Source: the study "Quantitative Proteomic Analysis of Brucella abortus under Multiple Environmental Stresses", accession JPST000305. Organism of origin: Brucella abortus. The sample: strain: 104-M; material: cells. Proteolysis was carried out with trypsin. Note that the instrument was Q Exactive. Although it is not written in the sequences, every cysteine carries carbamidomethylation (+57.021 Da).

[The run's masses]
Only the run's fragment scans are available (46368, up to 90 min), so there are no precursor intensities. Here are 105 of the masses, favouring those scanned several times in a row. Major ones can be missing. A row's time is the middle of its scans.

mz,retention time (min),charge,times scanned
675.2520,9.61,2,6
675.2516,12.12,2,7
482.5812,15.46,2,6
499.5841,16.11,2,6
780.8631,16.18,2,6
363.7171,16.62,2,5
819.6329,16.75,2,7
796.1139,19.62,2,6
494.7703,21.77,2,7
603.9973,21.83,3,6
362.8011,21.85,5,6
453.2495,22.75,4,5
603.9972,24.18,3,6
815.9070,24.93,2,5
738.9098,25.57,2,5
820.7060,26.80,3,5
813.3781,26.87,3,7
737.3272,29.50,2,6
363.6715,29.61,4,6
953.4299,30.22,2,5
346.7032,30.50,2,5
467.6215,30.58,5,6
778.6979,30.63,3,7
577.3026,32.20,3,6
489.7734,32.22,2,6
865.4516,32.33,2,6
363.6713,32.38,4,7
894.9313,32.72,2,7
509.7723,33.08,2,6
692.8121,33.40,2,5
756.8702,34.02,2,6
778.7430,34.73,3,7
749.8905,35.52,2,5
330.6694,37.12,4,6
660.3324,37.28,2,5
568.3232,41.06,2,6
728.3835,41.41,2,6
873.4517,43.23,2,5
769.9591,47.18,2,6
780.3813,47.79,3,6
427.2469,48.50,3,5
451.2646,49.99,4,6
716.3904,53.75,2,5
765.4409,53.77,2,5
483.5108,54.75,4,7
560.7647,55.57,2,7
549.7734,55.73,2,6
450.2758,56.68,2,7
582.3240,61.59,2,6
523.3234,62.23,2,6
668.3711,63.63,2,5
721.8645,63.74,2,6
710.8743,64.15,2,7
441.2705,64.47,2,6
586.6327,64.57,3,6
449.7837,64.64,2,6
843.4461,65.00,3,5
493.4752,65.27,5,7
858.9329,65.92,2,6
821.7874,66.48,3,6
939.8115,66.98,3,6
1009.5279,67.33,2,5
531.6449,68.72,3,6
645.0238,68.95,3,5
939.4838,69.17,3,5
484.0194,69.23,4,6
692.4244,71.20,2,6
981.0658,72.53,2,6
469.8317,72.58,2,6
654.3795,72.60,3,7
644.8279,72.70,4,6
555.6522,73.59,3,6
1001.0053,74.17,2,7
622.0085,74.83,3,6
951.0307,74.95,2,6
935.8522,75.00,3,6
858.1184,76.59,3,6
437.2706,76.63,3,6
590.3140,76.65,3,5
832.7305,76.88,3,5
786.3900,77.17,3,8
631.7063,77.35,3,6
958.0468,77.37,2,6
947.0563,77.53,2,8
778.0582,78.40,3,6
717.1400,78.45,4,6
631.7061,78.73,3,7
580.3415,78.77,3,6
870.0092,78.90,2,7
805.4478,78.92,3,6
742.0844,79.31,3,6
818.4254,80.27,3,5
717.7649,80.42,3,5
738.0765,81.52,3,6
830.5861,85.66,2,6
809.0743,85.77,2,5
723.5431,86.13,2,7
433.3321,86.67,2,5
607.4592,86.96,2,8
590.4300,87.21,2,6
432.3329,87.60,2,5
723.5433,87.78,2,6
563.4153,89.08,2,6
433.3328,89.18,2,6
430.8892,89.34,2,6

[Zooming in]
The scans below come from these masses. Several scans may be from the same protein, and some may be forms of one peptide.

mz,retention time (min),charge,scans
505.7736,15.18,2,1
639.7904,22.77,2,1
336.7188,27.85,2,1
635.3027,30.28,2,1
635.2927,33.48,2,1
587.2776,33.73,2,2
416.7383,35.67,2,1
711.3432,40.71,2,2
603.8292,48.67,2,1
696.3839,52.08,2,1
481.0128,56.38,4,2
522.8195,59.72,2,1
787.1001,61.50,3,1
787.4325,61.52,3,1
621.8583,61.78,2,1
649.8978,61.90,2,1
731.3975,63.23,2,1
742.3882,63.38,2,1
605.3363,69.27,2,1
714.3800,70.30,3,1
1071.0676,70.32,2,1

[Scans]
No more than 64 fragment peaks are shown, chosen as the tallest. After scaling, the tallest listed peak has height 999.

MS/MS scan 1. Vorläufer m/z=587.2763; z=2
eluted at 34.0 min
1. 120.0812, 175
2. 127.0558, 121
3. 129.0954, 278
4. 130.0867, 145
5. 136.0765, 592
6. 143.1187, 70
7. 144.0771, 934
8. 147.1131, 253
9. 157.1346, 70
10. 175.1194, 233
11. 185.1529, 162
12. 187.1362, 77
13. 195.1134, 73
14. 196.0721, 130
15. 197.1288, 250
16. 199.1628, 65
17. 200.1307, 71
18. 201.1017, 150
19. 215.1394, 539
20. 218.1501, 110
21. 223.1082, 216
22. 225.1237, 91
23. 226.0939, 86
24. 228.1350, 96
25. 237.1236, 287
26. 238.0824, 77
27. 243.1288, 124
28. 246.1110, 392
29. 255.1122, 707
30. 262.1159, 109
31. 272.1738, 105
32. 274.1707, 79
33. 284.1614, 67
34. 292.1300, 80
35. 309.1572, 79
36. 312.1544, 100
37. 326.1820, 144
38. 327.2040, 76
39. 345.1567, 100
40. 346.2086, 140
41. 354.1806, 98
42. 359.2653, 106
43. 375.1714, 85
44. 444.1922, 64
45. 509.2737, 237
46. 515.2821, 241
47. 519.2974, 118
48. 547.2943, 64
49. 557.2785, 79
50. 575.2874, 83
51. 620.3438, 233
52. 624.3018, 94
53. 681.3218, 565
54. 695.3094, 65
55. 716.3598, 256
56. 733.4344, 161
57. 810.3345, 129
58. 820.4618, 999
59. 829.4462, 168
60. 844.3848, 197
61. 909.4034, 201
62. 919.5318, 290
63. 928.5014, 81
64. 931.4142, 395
Assignment: ELSYGDYGAAK
Chance of being right: 99%
Could also be: none found
Interpreted peaks:
130.0867  y(1)-NH3
136.0765  Y immonium
147.1131  y(1)
215.1394  a(2)
218.1501  y(2)
225.1237  b(2)-H2O
292.1300  internal YGA
312.1544  b(3)-H2O
346.2086  y(4)
509.2737  y(5)
624.3018  y(6)
681.3218  y(7)
810.3345  b(7)-H2O
844.3848  y(8)
931.4142  y(9)

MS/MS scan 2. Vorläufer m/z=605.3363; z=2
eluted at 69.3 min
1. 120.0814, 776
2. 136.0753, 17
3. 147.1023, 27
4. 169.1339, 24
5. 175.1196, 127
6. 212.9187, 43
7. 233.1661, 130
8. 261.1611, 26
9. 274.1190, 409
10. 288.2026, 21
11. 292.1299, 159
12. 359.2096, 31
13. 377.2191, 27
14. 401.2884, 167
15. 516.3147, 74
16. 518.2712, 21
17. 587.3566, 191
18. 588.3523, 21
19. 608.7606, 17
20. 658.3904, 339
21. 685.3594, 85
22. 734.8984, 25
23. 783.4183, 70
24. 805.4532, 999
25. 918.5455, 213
Assignment: GSFIFAADLIR
Chance of being right: 99%
Could also be: none found
Interpreted peaks:
120.0814  F immonium
175.1196  y(1)
233.1661  internal FI-CO
261.1611  internal FI
274.1190  b(3)-H2O
288.2026  y(2)
292.1299  b(3)
401.2884  y(3)
516.3147  y(4)
587.3566  y(5)
658.3904  y(6)
805.4532  y(7)
918.5455  y(8)

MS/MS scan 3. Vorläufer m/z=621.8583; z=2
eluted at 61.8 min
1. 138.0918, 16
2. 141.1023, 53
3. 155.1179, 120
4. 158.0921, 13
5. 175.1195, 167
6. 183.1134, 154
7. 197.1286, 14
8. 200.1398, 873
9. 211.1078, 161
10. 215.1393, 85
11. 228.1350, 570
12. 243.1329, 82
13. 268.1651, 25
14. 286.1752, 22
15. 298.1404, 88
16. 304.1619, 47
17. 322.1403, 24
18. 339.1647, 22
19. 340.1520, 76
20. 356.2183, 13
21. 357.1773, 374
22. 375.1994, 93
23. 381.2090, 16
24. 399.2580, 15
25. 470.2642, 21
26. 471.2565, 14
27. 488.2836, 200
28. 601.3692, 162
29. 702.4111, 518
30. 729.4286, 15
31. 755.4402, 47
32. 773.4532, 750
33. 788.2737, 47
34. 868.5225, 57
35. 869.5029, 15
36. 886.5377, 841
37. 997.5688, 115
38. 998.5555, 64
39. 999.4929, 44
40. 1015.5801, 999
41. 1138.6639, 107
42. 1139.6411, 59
Assignment: NLELATIIAER
Chance of being right: 99%
Could also be: none found
Interpreted peaks:
158.0921  y(1)-NH3
175.1195  y(1)
197.1286  internal TI-H2O
200.1398  a(2)
211.1078  b(2)-NH3
215.1393  internal TI
228.1350  b(2)
243.1329  internal LE
268.1651  internal LAT-H2O
286.1752  internal LAT
304.1619  y(2)
339.1647  b(3)-H2O
340.1520  b(3)-NH3
356.2183  internal LEL
357.1773  b(3)
375.1994  y(3)
399.2580  internal LATI
470.2642  b(4)
471.2565  y(4)-NH3
488.2836  y(4)
601.3692  y(5)
702.4111  y(6)
773.4532  y(7)
868.5225  b(8)
869.5029  y(8)-NH3
886.5377  y(8)
997.5688  y(9)-H2O
998.5555  y(9)-NH3
1015.5801  y(9)

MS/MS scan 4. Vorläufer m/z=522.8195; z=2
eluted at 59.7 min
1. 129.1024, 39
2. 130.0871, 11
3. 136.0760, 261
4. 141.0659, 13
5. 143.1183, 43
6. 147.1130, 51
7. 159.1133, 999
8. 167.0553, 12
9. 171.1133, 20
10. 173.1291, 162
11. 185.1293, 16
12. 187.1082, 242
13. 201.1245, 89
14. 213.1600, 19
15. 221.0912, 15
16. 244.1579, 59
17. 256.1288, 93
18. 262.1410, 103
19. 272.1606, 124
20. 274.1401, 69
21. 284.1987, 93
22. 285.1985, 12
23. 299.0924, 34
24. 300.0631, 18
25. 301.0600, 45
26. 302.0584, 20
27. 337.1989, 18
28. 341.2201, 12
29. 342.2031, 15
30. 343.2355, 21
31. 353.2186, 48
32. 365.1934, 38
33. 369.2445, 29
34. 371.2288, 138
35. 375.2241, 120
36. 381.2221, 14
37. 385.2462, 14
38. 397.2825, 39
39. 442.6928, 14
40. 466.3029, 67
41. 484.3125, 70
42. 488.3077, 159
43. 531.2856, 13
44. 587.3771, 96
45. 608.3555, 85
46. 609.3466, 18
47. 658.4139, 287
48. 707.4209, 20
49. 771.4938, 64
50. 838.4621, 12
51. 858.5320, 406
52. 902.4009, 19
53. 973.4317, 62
Assignment: SVSIAVLLDK
Chance of being right: 99%
Could also be: none found
Interpreted peaks:
129.1024  y(1)-H2O
130.0871  y(1)-NH3
143.1183  internal AV-CO
147.1130  y(1)
159.1133  a(2)
171.1133  internal AV
173.1291  internal SI-CO
185.1293  internal IA
187.1082  b(2)
201.1245  internal SI
213.1600  internal VL
256.1288  b(3)-H2O
262.1410  y(2)
272.1606  internal SIA
274.1401  b(3)
284.1987  internal IAV
342.2031  internal LLD
371.2288  internal VSIA
375.2241  y(3)
397.2825  internal IAVL
488.3077  y(4)
587.3771  y(5)
658.4139  y(6)
771.4938  y(7)
858.5320  y(8)

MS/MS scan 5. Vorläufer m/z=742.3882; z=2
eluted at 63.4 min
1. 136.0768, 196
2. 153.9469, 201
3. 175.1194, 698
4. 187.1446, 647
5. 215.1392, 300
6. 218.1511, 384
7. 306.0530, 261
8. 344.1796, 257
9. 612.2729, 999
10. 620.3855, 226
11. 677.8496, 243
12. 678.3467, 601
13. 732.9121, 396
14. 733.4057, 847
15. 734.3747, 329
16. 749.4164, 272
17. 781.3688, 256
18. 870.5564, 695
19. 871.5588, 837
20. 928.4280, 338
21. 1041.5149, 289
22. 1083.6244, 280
Assignment: TIEVLFSPDEIAK, carrying a sodium ion in place of a proton (+21.982 Da) at an undetermined site
Chance of being right: 90%
Could also be: none found
Interpreted peaks:
187.1446  a(2)
215.1392  b(2)
218.1511  y(2)
344.1796  b(3)
781.3688  y(7)
928.4280  y(8)
1041.5149  y(9)

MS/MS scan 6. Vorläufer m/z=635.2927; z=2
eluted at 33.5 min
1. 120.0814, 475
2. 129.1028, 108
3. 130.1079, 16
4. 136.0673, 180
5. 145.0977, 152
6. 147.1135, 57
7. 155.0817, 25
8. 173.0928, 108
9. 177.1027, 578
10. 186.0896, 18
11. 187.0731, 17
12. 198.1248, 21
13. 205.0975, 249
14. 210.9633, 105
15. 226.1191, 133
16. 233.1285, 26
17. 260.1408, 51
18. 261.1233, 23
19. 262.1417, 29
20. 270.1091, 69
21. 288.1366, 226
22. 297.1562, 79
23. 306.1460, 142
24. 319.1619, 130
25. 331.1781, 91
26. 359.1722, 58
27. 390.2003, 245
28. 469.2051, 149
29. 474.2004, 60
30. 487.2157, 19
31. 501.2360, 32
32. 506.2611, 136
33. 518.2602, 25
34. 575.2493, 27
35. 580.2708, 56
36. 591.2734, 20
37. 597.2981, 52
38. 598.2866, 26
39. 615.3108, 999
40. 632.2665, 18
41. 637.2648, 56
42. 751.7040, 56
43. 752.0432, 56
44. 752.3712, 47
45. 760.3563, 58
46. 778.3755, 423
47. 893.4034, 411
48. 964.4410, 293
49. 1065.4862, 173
Assignment: GFTADYPQAGDK
Chance of being right: 99%
Could also be: none found
Interpreted peaks:
120.0814  F immonium
129.1028  y(1)-H2O
130.1079  y(1)-H2O isotope
145.0977  internal TA-CO
147.1135  y(1)
155.0817  internal TA-H2O
173.0928  internal TA
177.1027  a(2)
187.0731  internal AD
198.1248  internal PQ-CO
205.0975  b(2)
226.1191  internal PQ
233.1285  internal YP-CO
261.1233  internal YP
262.1417  y(2)
288.1366  b(3)-H2O
297.1562  internal PQA
306.1460  b(3)
319.1619  y(3)
359.1722  b(4)-H2O
390.2003  y(4)
469.2051  internal PQAGD
474.2004  b(5)-H2O
501.2360  y(5)-NH3
518.2602  y(5)
597.2981  y(6)-H2O
598.2866  y(6)-NH3
615.3108  y(6)
637.2648  b(6)-H2O
778.3755  y(7)
893.4034  y(8)
964.4410  y(9)
1065.4862  y(10)

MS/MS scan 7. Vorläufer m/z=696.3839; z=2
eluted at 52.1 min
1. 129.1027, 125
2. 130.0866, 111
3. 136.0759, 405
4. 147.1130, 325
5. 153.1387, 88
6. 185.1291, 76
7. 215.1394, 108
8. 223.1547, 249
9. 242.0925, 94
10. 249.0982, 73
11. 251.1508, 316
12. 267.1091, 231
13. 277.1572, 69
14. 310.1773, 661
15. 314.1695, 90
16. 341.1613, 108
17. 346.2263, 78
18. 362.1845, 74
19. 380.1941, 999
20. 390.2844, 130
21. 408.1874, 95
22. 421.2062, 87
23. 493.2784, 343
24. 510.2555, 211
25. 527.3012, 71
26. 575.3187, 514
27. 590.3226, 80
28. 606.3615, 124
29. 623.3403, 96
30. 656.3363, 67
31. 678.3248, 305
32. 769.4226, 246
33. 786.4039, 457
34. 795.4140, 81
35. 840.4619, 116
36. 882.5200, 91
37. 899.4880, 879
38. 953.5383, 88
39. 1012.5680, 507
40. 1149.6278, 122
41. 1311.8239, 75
Assignment: IEHLLYLAEYK
Chance of being right: 99%
Could also be: none found
Interpreted peaks:
129.1027  y(1)-H2O
130.0866  y(1)-NH3
136.0759  Y immonium
147.1130  y(1)
185.1291  internal LA
215.1394  a(2)
223.1547  internal HL-CO
249.0982  internal EH-H2O
251.1508  internal HL
267.1091  internal EH
277.1572  internal LY
310.1773  y(2)
314.1695  internal LAE
362.1845  b(3)-H2O
380.1941  b(3)
421.2062  y(3)-H2O
493.2784  b(4)
510.2555  y(4)
527.3012  internal HLLY
575.3187  y(9) 2+
606.3615  b(5)
623.3403  y(5)
769.4226  b(6)
786.4039  y(6)
882.5200  b(7)
899.4880  y(7)
953.5383  b(8)
1012.5680  y(8)
1149.6278  y(9)

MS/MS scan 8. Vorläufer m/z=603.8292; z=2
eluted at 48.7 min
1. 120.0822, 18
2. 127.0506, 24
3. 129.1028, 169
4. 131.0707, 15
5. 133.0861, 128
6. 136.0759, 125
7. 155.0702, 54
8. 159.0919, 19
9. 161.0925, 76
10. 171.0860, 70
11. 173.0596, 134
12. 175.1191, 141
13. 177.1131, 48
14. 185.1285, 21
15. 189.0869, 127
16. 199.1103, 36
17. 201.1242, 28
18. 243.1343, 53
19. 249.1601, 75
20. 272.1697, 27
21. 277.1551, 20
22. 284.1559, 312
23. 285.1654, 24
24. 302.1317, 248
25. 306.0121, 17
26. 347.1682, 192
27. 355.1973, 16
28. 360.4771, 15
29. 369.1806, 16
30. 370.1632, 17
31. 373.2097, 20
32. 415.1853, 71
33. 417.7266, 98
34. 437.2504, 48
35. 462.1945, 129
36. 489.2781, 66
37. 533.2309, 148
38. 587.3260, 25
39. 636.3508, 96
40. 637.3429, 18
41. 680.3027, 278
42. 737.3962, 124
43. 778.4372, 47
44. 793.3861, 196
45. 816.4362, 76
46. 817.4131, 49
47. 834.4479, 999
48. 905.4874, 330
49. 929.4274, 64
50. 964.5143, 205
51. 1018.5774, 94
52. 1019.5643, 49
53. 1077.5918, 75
Assignment: TSIAPTFSLNR
Chance of being right: 99%
Could also be: none found
Interpreted peaks:
120.0822  F immonium
161.0925  a(2)
175.1191  y(1)
185.1285  internal IA
189.0869  b(2)
199.1103  internal PT
201.1242  internal SI
355.1973  b(4)-H2O
373.2097  b(4)
417.7266  y(7) 2+
489.2781  y(4)
636.3508  y(5)
737.3962  y(6)
816.4362  y(7)-H2O
817.4131  y(7)-NH3
834.4479  y(7)
905.4874  y(8)
1018.5774  y(9)

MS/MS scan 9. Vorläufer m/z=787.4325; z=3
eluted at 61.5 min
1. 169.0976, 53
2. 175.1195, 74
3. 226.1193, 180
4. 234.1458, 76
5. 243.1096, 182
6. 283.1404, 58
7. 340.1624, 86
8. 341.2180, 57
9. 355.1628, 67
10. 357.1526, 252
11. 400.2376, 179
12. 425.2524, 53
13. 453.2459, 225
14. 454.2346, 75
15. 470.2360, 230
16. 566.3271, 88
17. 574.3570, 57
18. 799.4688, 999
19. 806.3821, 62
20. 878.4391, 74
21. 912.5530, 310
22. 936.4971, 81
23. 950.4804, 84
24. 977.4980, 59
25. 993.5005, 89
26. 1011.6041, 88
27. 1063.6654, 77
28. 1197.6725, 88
Assignment: NQNLPQGALGPAGEVIPQNIISK via the M+2 peak
Chance of being right: 99%
Could also be: none found
Interpreted peaks:
169.0976  internal PA
226.1193  internal PQ
234.1458  y(2)
243.1096  b(2)
283.1404  internal PQG
340.1624  internal PQN
341.2180  internal NII
355.1628  internal PAGE
357.1526  b(3)
400.2376  y(7) 2+
453.2459  internal QNLP
470.2360  b(4)
566.3271  internal PQNII
574.3570  y(5)
799.4688  y(7)
806.3821  b(8)-NH3
912.5530  y(8)
936.4971  b(9)

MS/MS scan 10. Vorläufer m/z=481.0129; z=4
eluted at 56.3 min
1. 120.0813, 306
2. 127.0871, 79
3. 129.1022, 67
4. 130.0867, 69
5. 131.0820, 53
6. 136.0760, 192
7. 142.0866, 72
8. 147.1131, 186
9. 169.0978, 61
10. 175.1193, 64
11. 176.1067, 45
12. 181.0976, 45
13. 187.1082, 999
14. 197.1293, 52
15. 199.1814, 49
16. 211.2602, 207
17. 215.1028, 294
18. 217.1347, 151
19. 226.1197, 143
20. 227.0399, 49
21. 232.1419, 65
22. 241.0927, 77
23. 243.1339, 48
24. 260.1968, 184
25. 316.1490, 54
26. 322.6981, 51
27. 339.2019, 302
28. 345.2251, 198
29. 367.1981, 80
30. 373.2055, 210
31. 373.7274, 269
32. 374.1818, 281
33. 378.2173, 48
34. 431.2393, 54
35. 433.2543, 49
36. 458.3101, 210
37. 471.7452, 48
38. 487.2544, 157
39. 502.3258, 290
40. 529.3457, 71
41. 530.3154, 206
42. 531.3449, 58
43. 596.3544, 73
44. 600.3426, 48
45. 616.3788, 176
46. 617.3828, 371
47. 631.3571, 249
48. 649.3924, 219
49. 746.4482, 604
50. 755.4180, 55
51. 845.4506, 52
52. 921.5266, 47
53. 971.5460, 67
Assignment: no reliable match

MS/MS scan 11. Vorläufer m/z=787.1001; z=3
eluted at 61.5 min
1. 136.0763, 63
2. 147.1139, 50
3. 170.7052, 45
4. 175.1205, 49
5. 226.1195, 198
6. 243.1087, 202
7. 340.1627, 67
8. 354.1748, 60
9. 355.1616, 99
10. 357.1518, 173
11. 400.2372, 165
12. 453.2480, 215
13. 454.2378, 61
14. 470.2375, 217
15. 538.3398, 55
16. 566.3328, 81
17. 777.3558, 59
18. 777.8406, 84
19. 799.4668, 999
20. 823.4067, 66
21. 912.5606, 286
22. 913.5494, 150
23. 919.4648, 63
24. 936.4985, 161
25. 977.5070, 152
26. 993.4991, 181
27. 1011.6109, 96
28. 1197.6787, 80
Assignment: NQNLPQGALGPAGEVIPQNIISK via the M+1 peak
Chance of being right: 99%
Could also be: none found
Interpreted peaks:
147.1139  y(1)
226.1195  internal PQ
243.1087  b(2)
340.1627  internal PQN
354.1748  internal PQGA
355.1616  internal PAGE
357.1518  b(3)
400.2372  y(7) 2+
453.2480  internal QNLP
470.2375  b(4)
566.3328  internal PQNII
799.4668  y(7)
823.4067  b(8)
912.5606  y(8)
919.4648  b(9)-NH3
936.4985  b(9)
993.4991  b(10)
1011.6109  y(9)
1197.6787  y(11)

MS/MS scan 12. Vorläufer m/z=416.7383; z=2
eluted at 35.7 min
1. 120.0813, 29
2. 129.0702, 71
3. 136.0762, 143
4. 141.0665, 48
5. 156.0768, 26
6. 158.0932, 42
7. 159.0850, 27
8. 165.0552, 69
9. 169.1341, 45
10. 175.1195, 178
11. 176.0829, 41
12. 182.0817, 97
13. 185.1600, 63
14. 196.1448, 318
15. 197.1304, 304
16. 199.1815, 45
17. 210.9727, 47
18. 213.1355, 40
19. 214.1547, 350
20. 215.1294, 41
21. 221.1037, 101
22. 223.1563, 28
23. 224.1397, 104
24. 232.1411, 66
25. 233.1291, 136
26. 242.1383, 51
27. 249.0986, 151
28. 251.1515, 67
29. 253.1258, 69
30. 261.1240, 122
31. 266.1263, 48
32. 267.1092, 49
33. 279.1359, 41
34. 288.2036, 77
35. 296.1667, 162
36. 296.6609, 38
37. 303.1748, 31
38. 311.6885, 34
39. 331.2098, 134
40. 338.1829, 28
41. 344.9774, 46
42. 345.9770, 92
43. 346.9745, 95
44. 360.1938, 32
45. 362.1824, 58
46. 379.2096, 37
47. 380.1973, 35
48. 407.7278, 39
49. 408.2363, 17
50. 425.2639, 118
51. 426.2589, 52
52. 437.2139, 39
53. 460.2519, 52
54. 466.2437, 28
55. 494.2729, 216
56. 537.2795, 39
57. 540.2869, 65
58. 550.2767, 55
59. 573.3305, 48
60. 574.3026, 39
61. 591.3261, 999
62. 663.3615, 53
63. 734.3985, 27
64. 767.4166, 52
Assignment: QLPYVGR
Chance of being right: 99%
Could also be: none found
Interpreted peaks:
136.0762  Y immonium
158.0932  y(1)-NH3
175.1195  y(1)
214.1547  a(2)
224.1397  b(2)-H2O
232.1411  y(2)
233.1291  internal PY-CO
261.1240  internal PY
296.1667  y(5) 2+
331.2098  y(3)
360.1938  internal PYV
494.2729  y(4)
574.3026  y(5)-NH3
591.3261  y(5)

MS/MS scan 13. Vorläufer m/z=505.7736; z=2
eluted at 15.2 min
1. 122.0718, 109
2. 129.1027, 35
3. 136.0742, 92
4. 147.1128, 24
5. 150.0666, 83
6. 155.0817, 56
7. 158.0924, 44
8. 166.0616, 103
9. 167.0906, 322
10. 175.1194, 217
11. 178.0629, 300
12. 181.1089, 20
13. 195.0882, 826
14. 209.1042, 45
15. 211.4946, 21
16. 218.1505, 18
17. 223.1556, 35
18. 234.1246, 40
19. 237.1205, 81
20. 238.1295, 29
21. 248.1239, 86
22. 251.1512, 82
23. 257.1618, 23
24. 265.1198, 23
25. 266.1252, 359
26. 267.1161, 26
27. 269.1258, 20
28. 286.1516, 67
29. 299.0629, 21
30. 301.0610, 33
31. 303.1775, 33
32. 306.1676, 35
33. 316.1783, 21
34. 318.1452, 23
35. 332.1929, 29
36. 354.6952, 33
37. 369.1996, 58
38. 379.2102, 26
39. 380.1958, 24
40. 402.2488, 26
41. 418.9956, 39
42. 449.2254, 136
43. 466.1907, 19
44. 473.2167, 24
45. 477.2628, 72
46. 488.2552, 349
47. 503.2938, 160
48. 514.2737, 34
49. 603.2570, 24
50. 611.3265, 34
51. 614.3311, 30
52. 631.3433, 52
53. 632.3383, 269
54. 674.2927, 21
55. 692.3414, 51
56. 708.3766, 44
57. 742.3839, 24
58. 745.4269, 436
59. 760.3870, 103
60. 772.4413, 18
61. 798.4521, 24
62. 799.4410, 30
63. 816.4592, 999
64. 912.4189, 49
Assignment: GHALETVQR
Chance of being right: 99%
Could also be: none found
Interpreted peaks:
158.0924  y(1)-NH3
167.0906  a(2)
175.1194  y(1)
181.1089  internal HA-CO
195.0882  b(2)
209.1042  internal HA
238.1295  a(3)
266.1252  b(3)
286.1516  y(2)-NH3
303.1775  y(2)
379.2102  b(4)
402.2488  y(3)
477.2628  y(8) 2+
503.2938  y(4)
614.3311  y(5)-H2O
632.3383  y(5)
745.4269  y(6)
798.4521  y(7)-H2O
816.4592  y(7)

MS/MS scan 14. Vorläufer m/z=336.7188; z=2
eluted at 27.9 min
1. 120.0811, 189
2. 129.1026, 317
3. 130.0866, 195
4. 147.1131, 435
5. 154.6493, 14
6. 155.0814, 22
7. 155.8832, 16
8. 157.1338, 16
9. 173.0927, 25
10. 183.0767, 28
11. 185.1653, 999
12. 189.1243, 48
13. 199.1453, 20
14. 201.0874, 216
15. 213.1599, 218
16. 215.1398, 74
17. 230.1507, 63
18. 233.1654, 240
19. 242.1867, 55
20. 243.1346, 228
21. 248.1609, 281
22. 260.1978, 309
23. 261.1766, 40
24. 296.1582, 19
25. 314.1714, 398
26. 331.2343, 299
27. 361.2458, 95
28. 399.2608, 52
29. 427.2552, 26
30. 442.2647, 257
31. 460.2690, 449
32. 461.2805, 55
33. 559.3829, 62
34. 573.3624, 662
Assignment: no peptide assigned

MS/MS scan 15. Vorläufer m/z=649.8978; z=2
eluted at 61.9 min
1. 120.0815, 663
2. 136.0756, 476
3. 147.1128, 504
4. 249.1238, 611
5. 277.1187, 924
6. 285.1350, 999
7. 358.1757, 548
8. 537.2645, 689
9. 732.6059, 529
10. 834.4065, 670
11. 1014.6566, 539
Assignment: FHNLLTISILK
Chance of being right: 60%
Could also be: none found
Interpreted peaks:
120.0815  F immonium
147.1128  y(1)
285.1350  b(2)
1014.6566  y(9)

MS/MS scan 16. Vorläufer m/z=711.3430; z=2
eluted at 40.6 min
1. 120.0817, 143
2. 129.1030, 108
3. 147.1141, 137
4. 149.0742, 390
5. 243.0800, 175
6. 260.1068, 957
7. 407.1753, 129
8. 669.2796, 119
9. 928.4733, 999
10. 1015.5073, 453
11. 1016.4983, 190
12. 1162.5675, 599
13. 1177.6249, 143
Assignment: MQFSPEQDQALK
Chance of being right: 90%
Could also be: none found
Interpreted peaks:
120.0817  F immonium
129.1030  y(1)-H2O
147.1141  y(1)
243.0800  b(2)-NH3
260.1068  b(2)
407.1753  b(3)
928.4733  y(8)
1015.5073  y(9)
1162.5675  y(10)

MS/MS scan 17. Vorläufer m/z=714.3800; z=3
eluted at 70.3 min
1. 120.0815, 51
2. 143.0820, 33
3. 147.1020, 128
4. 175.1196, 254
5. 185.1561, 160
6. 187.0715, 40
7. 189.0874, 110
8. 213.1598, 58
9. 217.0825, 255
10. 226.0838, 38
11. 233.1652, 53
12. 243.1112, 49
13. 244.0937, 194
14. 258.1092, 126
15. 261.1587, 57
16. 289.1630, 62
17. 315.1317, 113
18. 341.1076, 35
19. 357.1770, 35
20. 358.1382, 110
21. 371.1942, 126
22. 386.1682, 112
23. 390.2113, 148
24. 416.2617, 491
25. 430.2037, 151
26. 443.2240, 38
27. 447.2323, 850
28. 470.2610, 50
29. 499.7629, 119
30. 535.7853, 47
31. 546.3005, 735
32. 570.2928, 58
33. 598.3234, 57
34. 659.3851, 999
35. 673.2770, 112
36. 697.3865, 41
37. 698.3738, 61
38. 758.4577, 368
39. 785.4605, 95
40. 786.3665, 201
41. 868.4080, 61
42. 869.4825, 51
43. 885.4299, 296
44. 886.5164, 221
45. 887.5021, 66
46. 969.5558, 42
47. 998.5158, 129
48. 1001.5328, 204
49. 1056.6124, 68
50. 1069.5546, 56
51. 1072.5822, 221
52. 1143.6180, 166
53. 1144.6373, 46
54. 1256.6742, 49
Assignment: SEVNQDIVLAADQVLVGTNR
Chance of being right: 99%
Could also be: none found
Interpreted peaks:
143.0820  internal AA
175.1196  y(1)
187.0715  internal AD
189.0874  a(2)
213.1598  internal IV
217.0825  b(2)
243.1112  internal NQ
244.0937  internal QD
258.1092  internal AAD
289.1630  y(2)
315.1317  internal ADQ
357.1770  internal QDI
358.1382  internal NQD
371.1942  internal LAAD
386.1682  internal AADQ
390.2113  y(3)
430.2037  y(4)-NH3
447.2323  y(4)
546.3005  y(5)
659.3851  y(6)
673.2770  b(6)
758.4577  y(7)
786.3665  b(7)
868.4080  b(8)-NH3
869.4825  y(8)-NH3
885.4299  b(8)
886.5164  y(8)
998.5158  b(9)
1001.5328  y(9)
1069.5546  b(10)
1072.5822  y(10)
1143.6180  y(11)

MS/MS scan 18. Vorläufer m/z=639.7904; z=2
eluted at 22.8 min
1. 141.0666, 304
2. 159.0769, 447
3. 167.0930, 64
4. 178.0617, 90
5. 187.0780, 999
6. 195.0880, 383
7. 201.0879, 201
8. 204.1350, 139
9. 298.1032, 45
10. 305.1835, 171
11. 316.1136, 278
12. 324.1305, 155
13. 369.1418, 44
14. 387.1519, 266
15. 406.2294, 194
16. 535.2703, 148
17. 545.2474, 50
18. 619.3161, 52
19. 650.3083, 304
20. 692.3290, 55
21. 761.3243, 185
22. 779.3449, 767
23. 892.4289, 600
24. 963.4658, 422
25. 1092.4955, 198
Assignment: GEEAIEDETTGK
Chance of being right: 99%
Could also be: none found
Interpreted peaks:
159.0769  a(2)
201.0879  internal EA
204.1350  y(2)
298.1032  b(3)-H2O
305.1835  y(3)
316.1136  b(3)
369.1418  b(4)-H2O
387.1519  b(4)
406.2294  y(4)
535.2703  y(5)
650.3083  y(6)
761.3243  y(7)-H2O
779.3449  y(7)
892.4289  y(8)
963.4658  y(9)
1092.4955  y(10)

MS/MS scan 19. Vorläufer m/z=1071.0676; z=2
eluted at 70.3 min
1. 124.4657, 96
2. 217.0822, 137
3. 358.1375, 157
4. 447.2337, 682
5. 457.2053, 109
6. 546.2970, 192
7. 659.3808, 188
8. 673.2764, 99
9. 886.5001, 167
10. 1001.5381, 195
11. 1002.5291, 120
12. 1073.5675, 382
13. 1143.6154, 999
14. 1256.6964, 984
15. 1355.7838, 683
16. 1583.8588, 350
The same neutral mass as scan 17, at another charge and at about the same time. The peaks in common include scan 17's b(2), b(6), y(4), y(5), y(6), y(8), y(9) and y(11).
Assignment: SEVNQDIVLAADQVLVGTNR
Chance of being right: 99%
Could also be: none found
Interpreted peaks:
217.0822  b(2)
358.1375  internal NQD
447.2337  y(4)
457.2053  internal VNQD
546.2970  y(5)
659.3808  y(6)
673.2764  b(6)
886.5001  y(8)
1001.5381  y(9)
1143.6154  y(11)
1256.6964  y(12)
1355.7838  y(13)
1583.8588  y(15)

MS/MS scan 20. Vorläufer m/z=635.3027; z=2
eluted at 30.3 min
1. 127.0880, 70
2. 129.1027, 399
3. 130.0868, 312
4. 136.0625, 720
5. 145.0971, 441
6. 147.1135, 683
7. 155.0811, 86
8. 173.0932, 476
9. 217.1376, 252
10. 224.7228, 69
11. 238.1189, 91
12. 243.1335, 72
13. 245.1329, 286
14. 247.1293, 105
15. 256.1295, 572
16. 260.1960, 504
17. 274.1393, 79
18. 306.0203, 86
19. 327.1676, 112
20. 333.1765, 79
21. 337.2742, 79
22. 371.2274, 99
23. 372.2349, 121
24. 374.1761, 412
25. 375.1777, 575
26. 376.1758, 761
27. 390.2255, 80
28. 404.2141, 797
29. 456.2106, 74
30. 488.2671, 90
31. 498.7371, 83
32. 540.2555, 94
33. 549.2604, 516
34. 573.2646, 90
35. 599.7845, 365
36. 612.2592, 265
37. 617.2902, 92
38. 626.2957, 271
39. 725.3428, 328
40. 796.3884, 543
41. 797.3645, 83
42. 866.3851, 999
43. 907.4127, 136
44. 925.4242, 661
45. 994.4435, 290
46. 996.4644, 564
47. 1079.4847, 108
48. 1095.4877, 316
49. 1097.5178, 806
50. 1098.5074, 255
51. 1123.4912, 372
Assignment: unassigned

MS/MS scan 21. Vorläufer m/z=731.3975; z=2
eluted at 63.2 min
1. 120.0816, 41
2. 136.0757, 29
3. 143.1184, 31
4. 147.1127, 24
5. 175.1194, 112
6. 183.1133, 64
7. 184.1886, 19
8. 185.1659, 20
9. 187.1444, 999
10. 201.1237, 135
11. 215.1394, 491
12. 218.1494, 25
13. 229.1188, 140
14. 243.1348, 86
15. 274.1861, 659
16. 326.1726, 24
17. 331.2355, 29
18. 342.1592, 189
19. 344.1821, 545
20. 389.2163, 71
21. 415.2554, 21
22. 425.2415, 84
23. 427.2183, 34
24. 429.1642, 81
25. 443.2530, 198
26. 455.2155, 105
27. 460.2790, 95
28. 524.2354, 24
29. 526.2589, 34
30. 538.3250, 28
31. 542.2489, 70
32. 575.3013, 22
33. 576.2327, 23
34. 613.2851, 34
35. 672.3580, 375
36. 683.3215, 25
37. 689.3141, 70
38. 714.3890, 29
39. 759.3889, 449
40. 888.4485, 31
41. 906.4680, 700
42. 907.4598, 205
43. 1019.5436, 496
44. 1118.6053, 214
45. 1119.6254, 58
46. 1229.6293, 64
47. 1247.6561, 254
Relative to scan 5, the neutral mass is about 21.98 Da lighter. Shared peaks include that scan's b(2), b(3) and y(2). Shifted by that mass: scan 5's y(7) to 759.3889, y(9) to 1019.5436.
Assignment: TIEVLFSPDEIAK
Chance of being right: 99%
Could also be: none found
Interpreted peaks:
120.0816  F immonium
147.1127  y(1)
187.1444  a(2)
201.1237  y(2)-NH3
215.1394  b(2)
218.1494  y(2)
229.1188  internal EV
243.1348  internal IE
326.1726  b(3)-H2O
331.2355  y(3)
344.1821  b(3)
415.2554  a(4)
425.2415  b(4)-H2O
429.1642  internal SPDE
443.2530  b(4)
455.2155  internal PDEI
460.2790  y(4)
538.3250  b(5)-H2O
575.3013  y(5)
672.3580  y(6)
759.3889  y(7)
888.4485  y(8)-H2O
906.4680  y(8)
1019.5436  y(9)
1118.6053  y(10)
1229.6293  y(11)-H2O
1247.6561  y(11)

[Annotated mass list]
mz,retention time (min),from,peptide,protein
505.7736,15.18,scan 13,GHALETVQR,nadE
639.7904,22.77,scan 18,GEEAIEDETTGK,UvrD-like helicase C-terminal domain-containing protein (Q57CC0)
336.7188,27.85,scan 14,unknown,-
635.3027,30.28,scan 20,unknown,-
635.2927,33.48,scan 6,GFTADYPQAGDK,UvrD-like helicase C-terminal domain-containing protein (Q57CC0)
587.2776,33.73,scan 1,ELSYGDYGAAK,UvrD-like helicase C-terminal domain-containing protein (Q57CC0)
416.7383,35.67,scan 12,QLPYVGR,hpt
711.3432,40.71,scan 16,MQFSPEQDQALK,UvrD-like helicase C-terminal domain-containing protein (Q57CC0)
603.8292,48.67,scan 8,TSIAPTFSLNR,UvrD-like helicase C-terminal domain-containing protein (Q57CC0)
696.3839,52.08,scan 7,IEHLLYLAEYK,nadE
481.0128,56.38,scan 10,unknown,-
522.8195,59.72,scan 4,SVSIAVLLDK,hpt
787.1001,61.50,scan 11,NQNLPQGALGPAGEVIPQNIISK via the M+1 peak,nadE
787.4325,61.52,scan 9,NQNLPQGALGPAGEVIPQNIISK via the M+2 peak,nadE
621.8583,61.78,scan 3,NLELATIIAER,hpt
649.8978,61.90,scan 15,FHNLLTISILK (uncertain),"hpt, if the peptide is right"
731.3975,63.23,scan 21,TIEVLFSPDEIAK,hpt
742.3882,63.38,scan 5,TIEVLFSPDEIAK with a sodium ion in place of a proton (+21.982 Da) (unlocalised),hpt
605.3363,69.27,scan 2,GSFIFAADLIR,hpt
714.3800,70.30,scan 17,SEVNQDIVLAADQVLVGTNR,UvrD-like helicase C-terminal domain-containing protein (Q57CC0)
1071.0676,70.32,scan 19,SEVNQDIVLAADQVLVGTNR,UvrD-like helicase C-terminal domain-containing protein (Q57CC0)

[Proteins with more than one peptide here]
- Scans 1, 6, 8, 16, 17, 18 and 19: 6 peptides of UvrD-like helicase C-terminal domain-containing protein (BruAb1_1383, Q57CC0). These scans cover residues 1-12, 84-106, 190-200, 205-224 and 238-249 of its 373 residues.
- Scans 2, 3, 4, 5, 12 and 21: 5 peptides of Hypoxanthine phosphoribosyltransferase (hpt, Q57AR9). These scans cover residues 8-20, 22-32, 45-55, 125-134 and 169-175 of its 178 residues. Scan 15 may belong here too.
- Scans 7, 9, 11 and 13: 3 peptides of Glutamine-dependent NAD(+) synthetase (nadE, Q57DB4). These scans cover residues 436-458 and 501-520 of its 550 residues.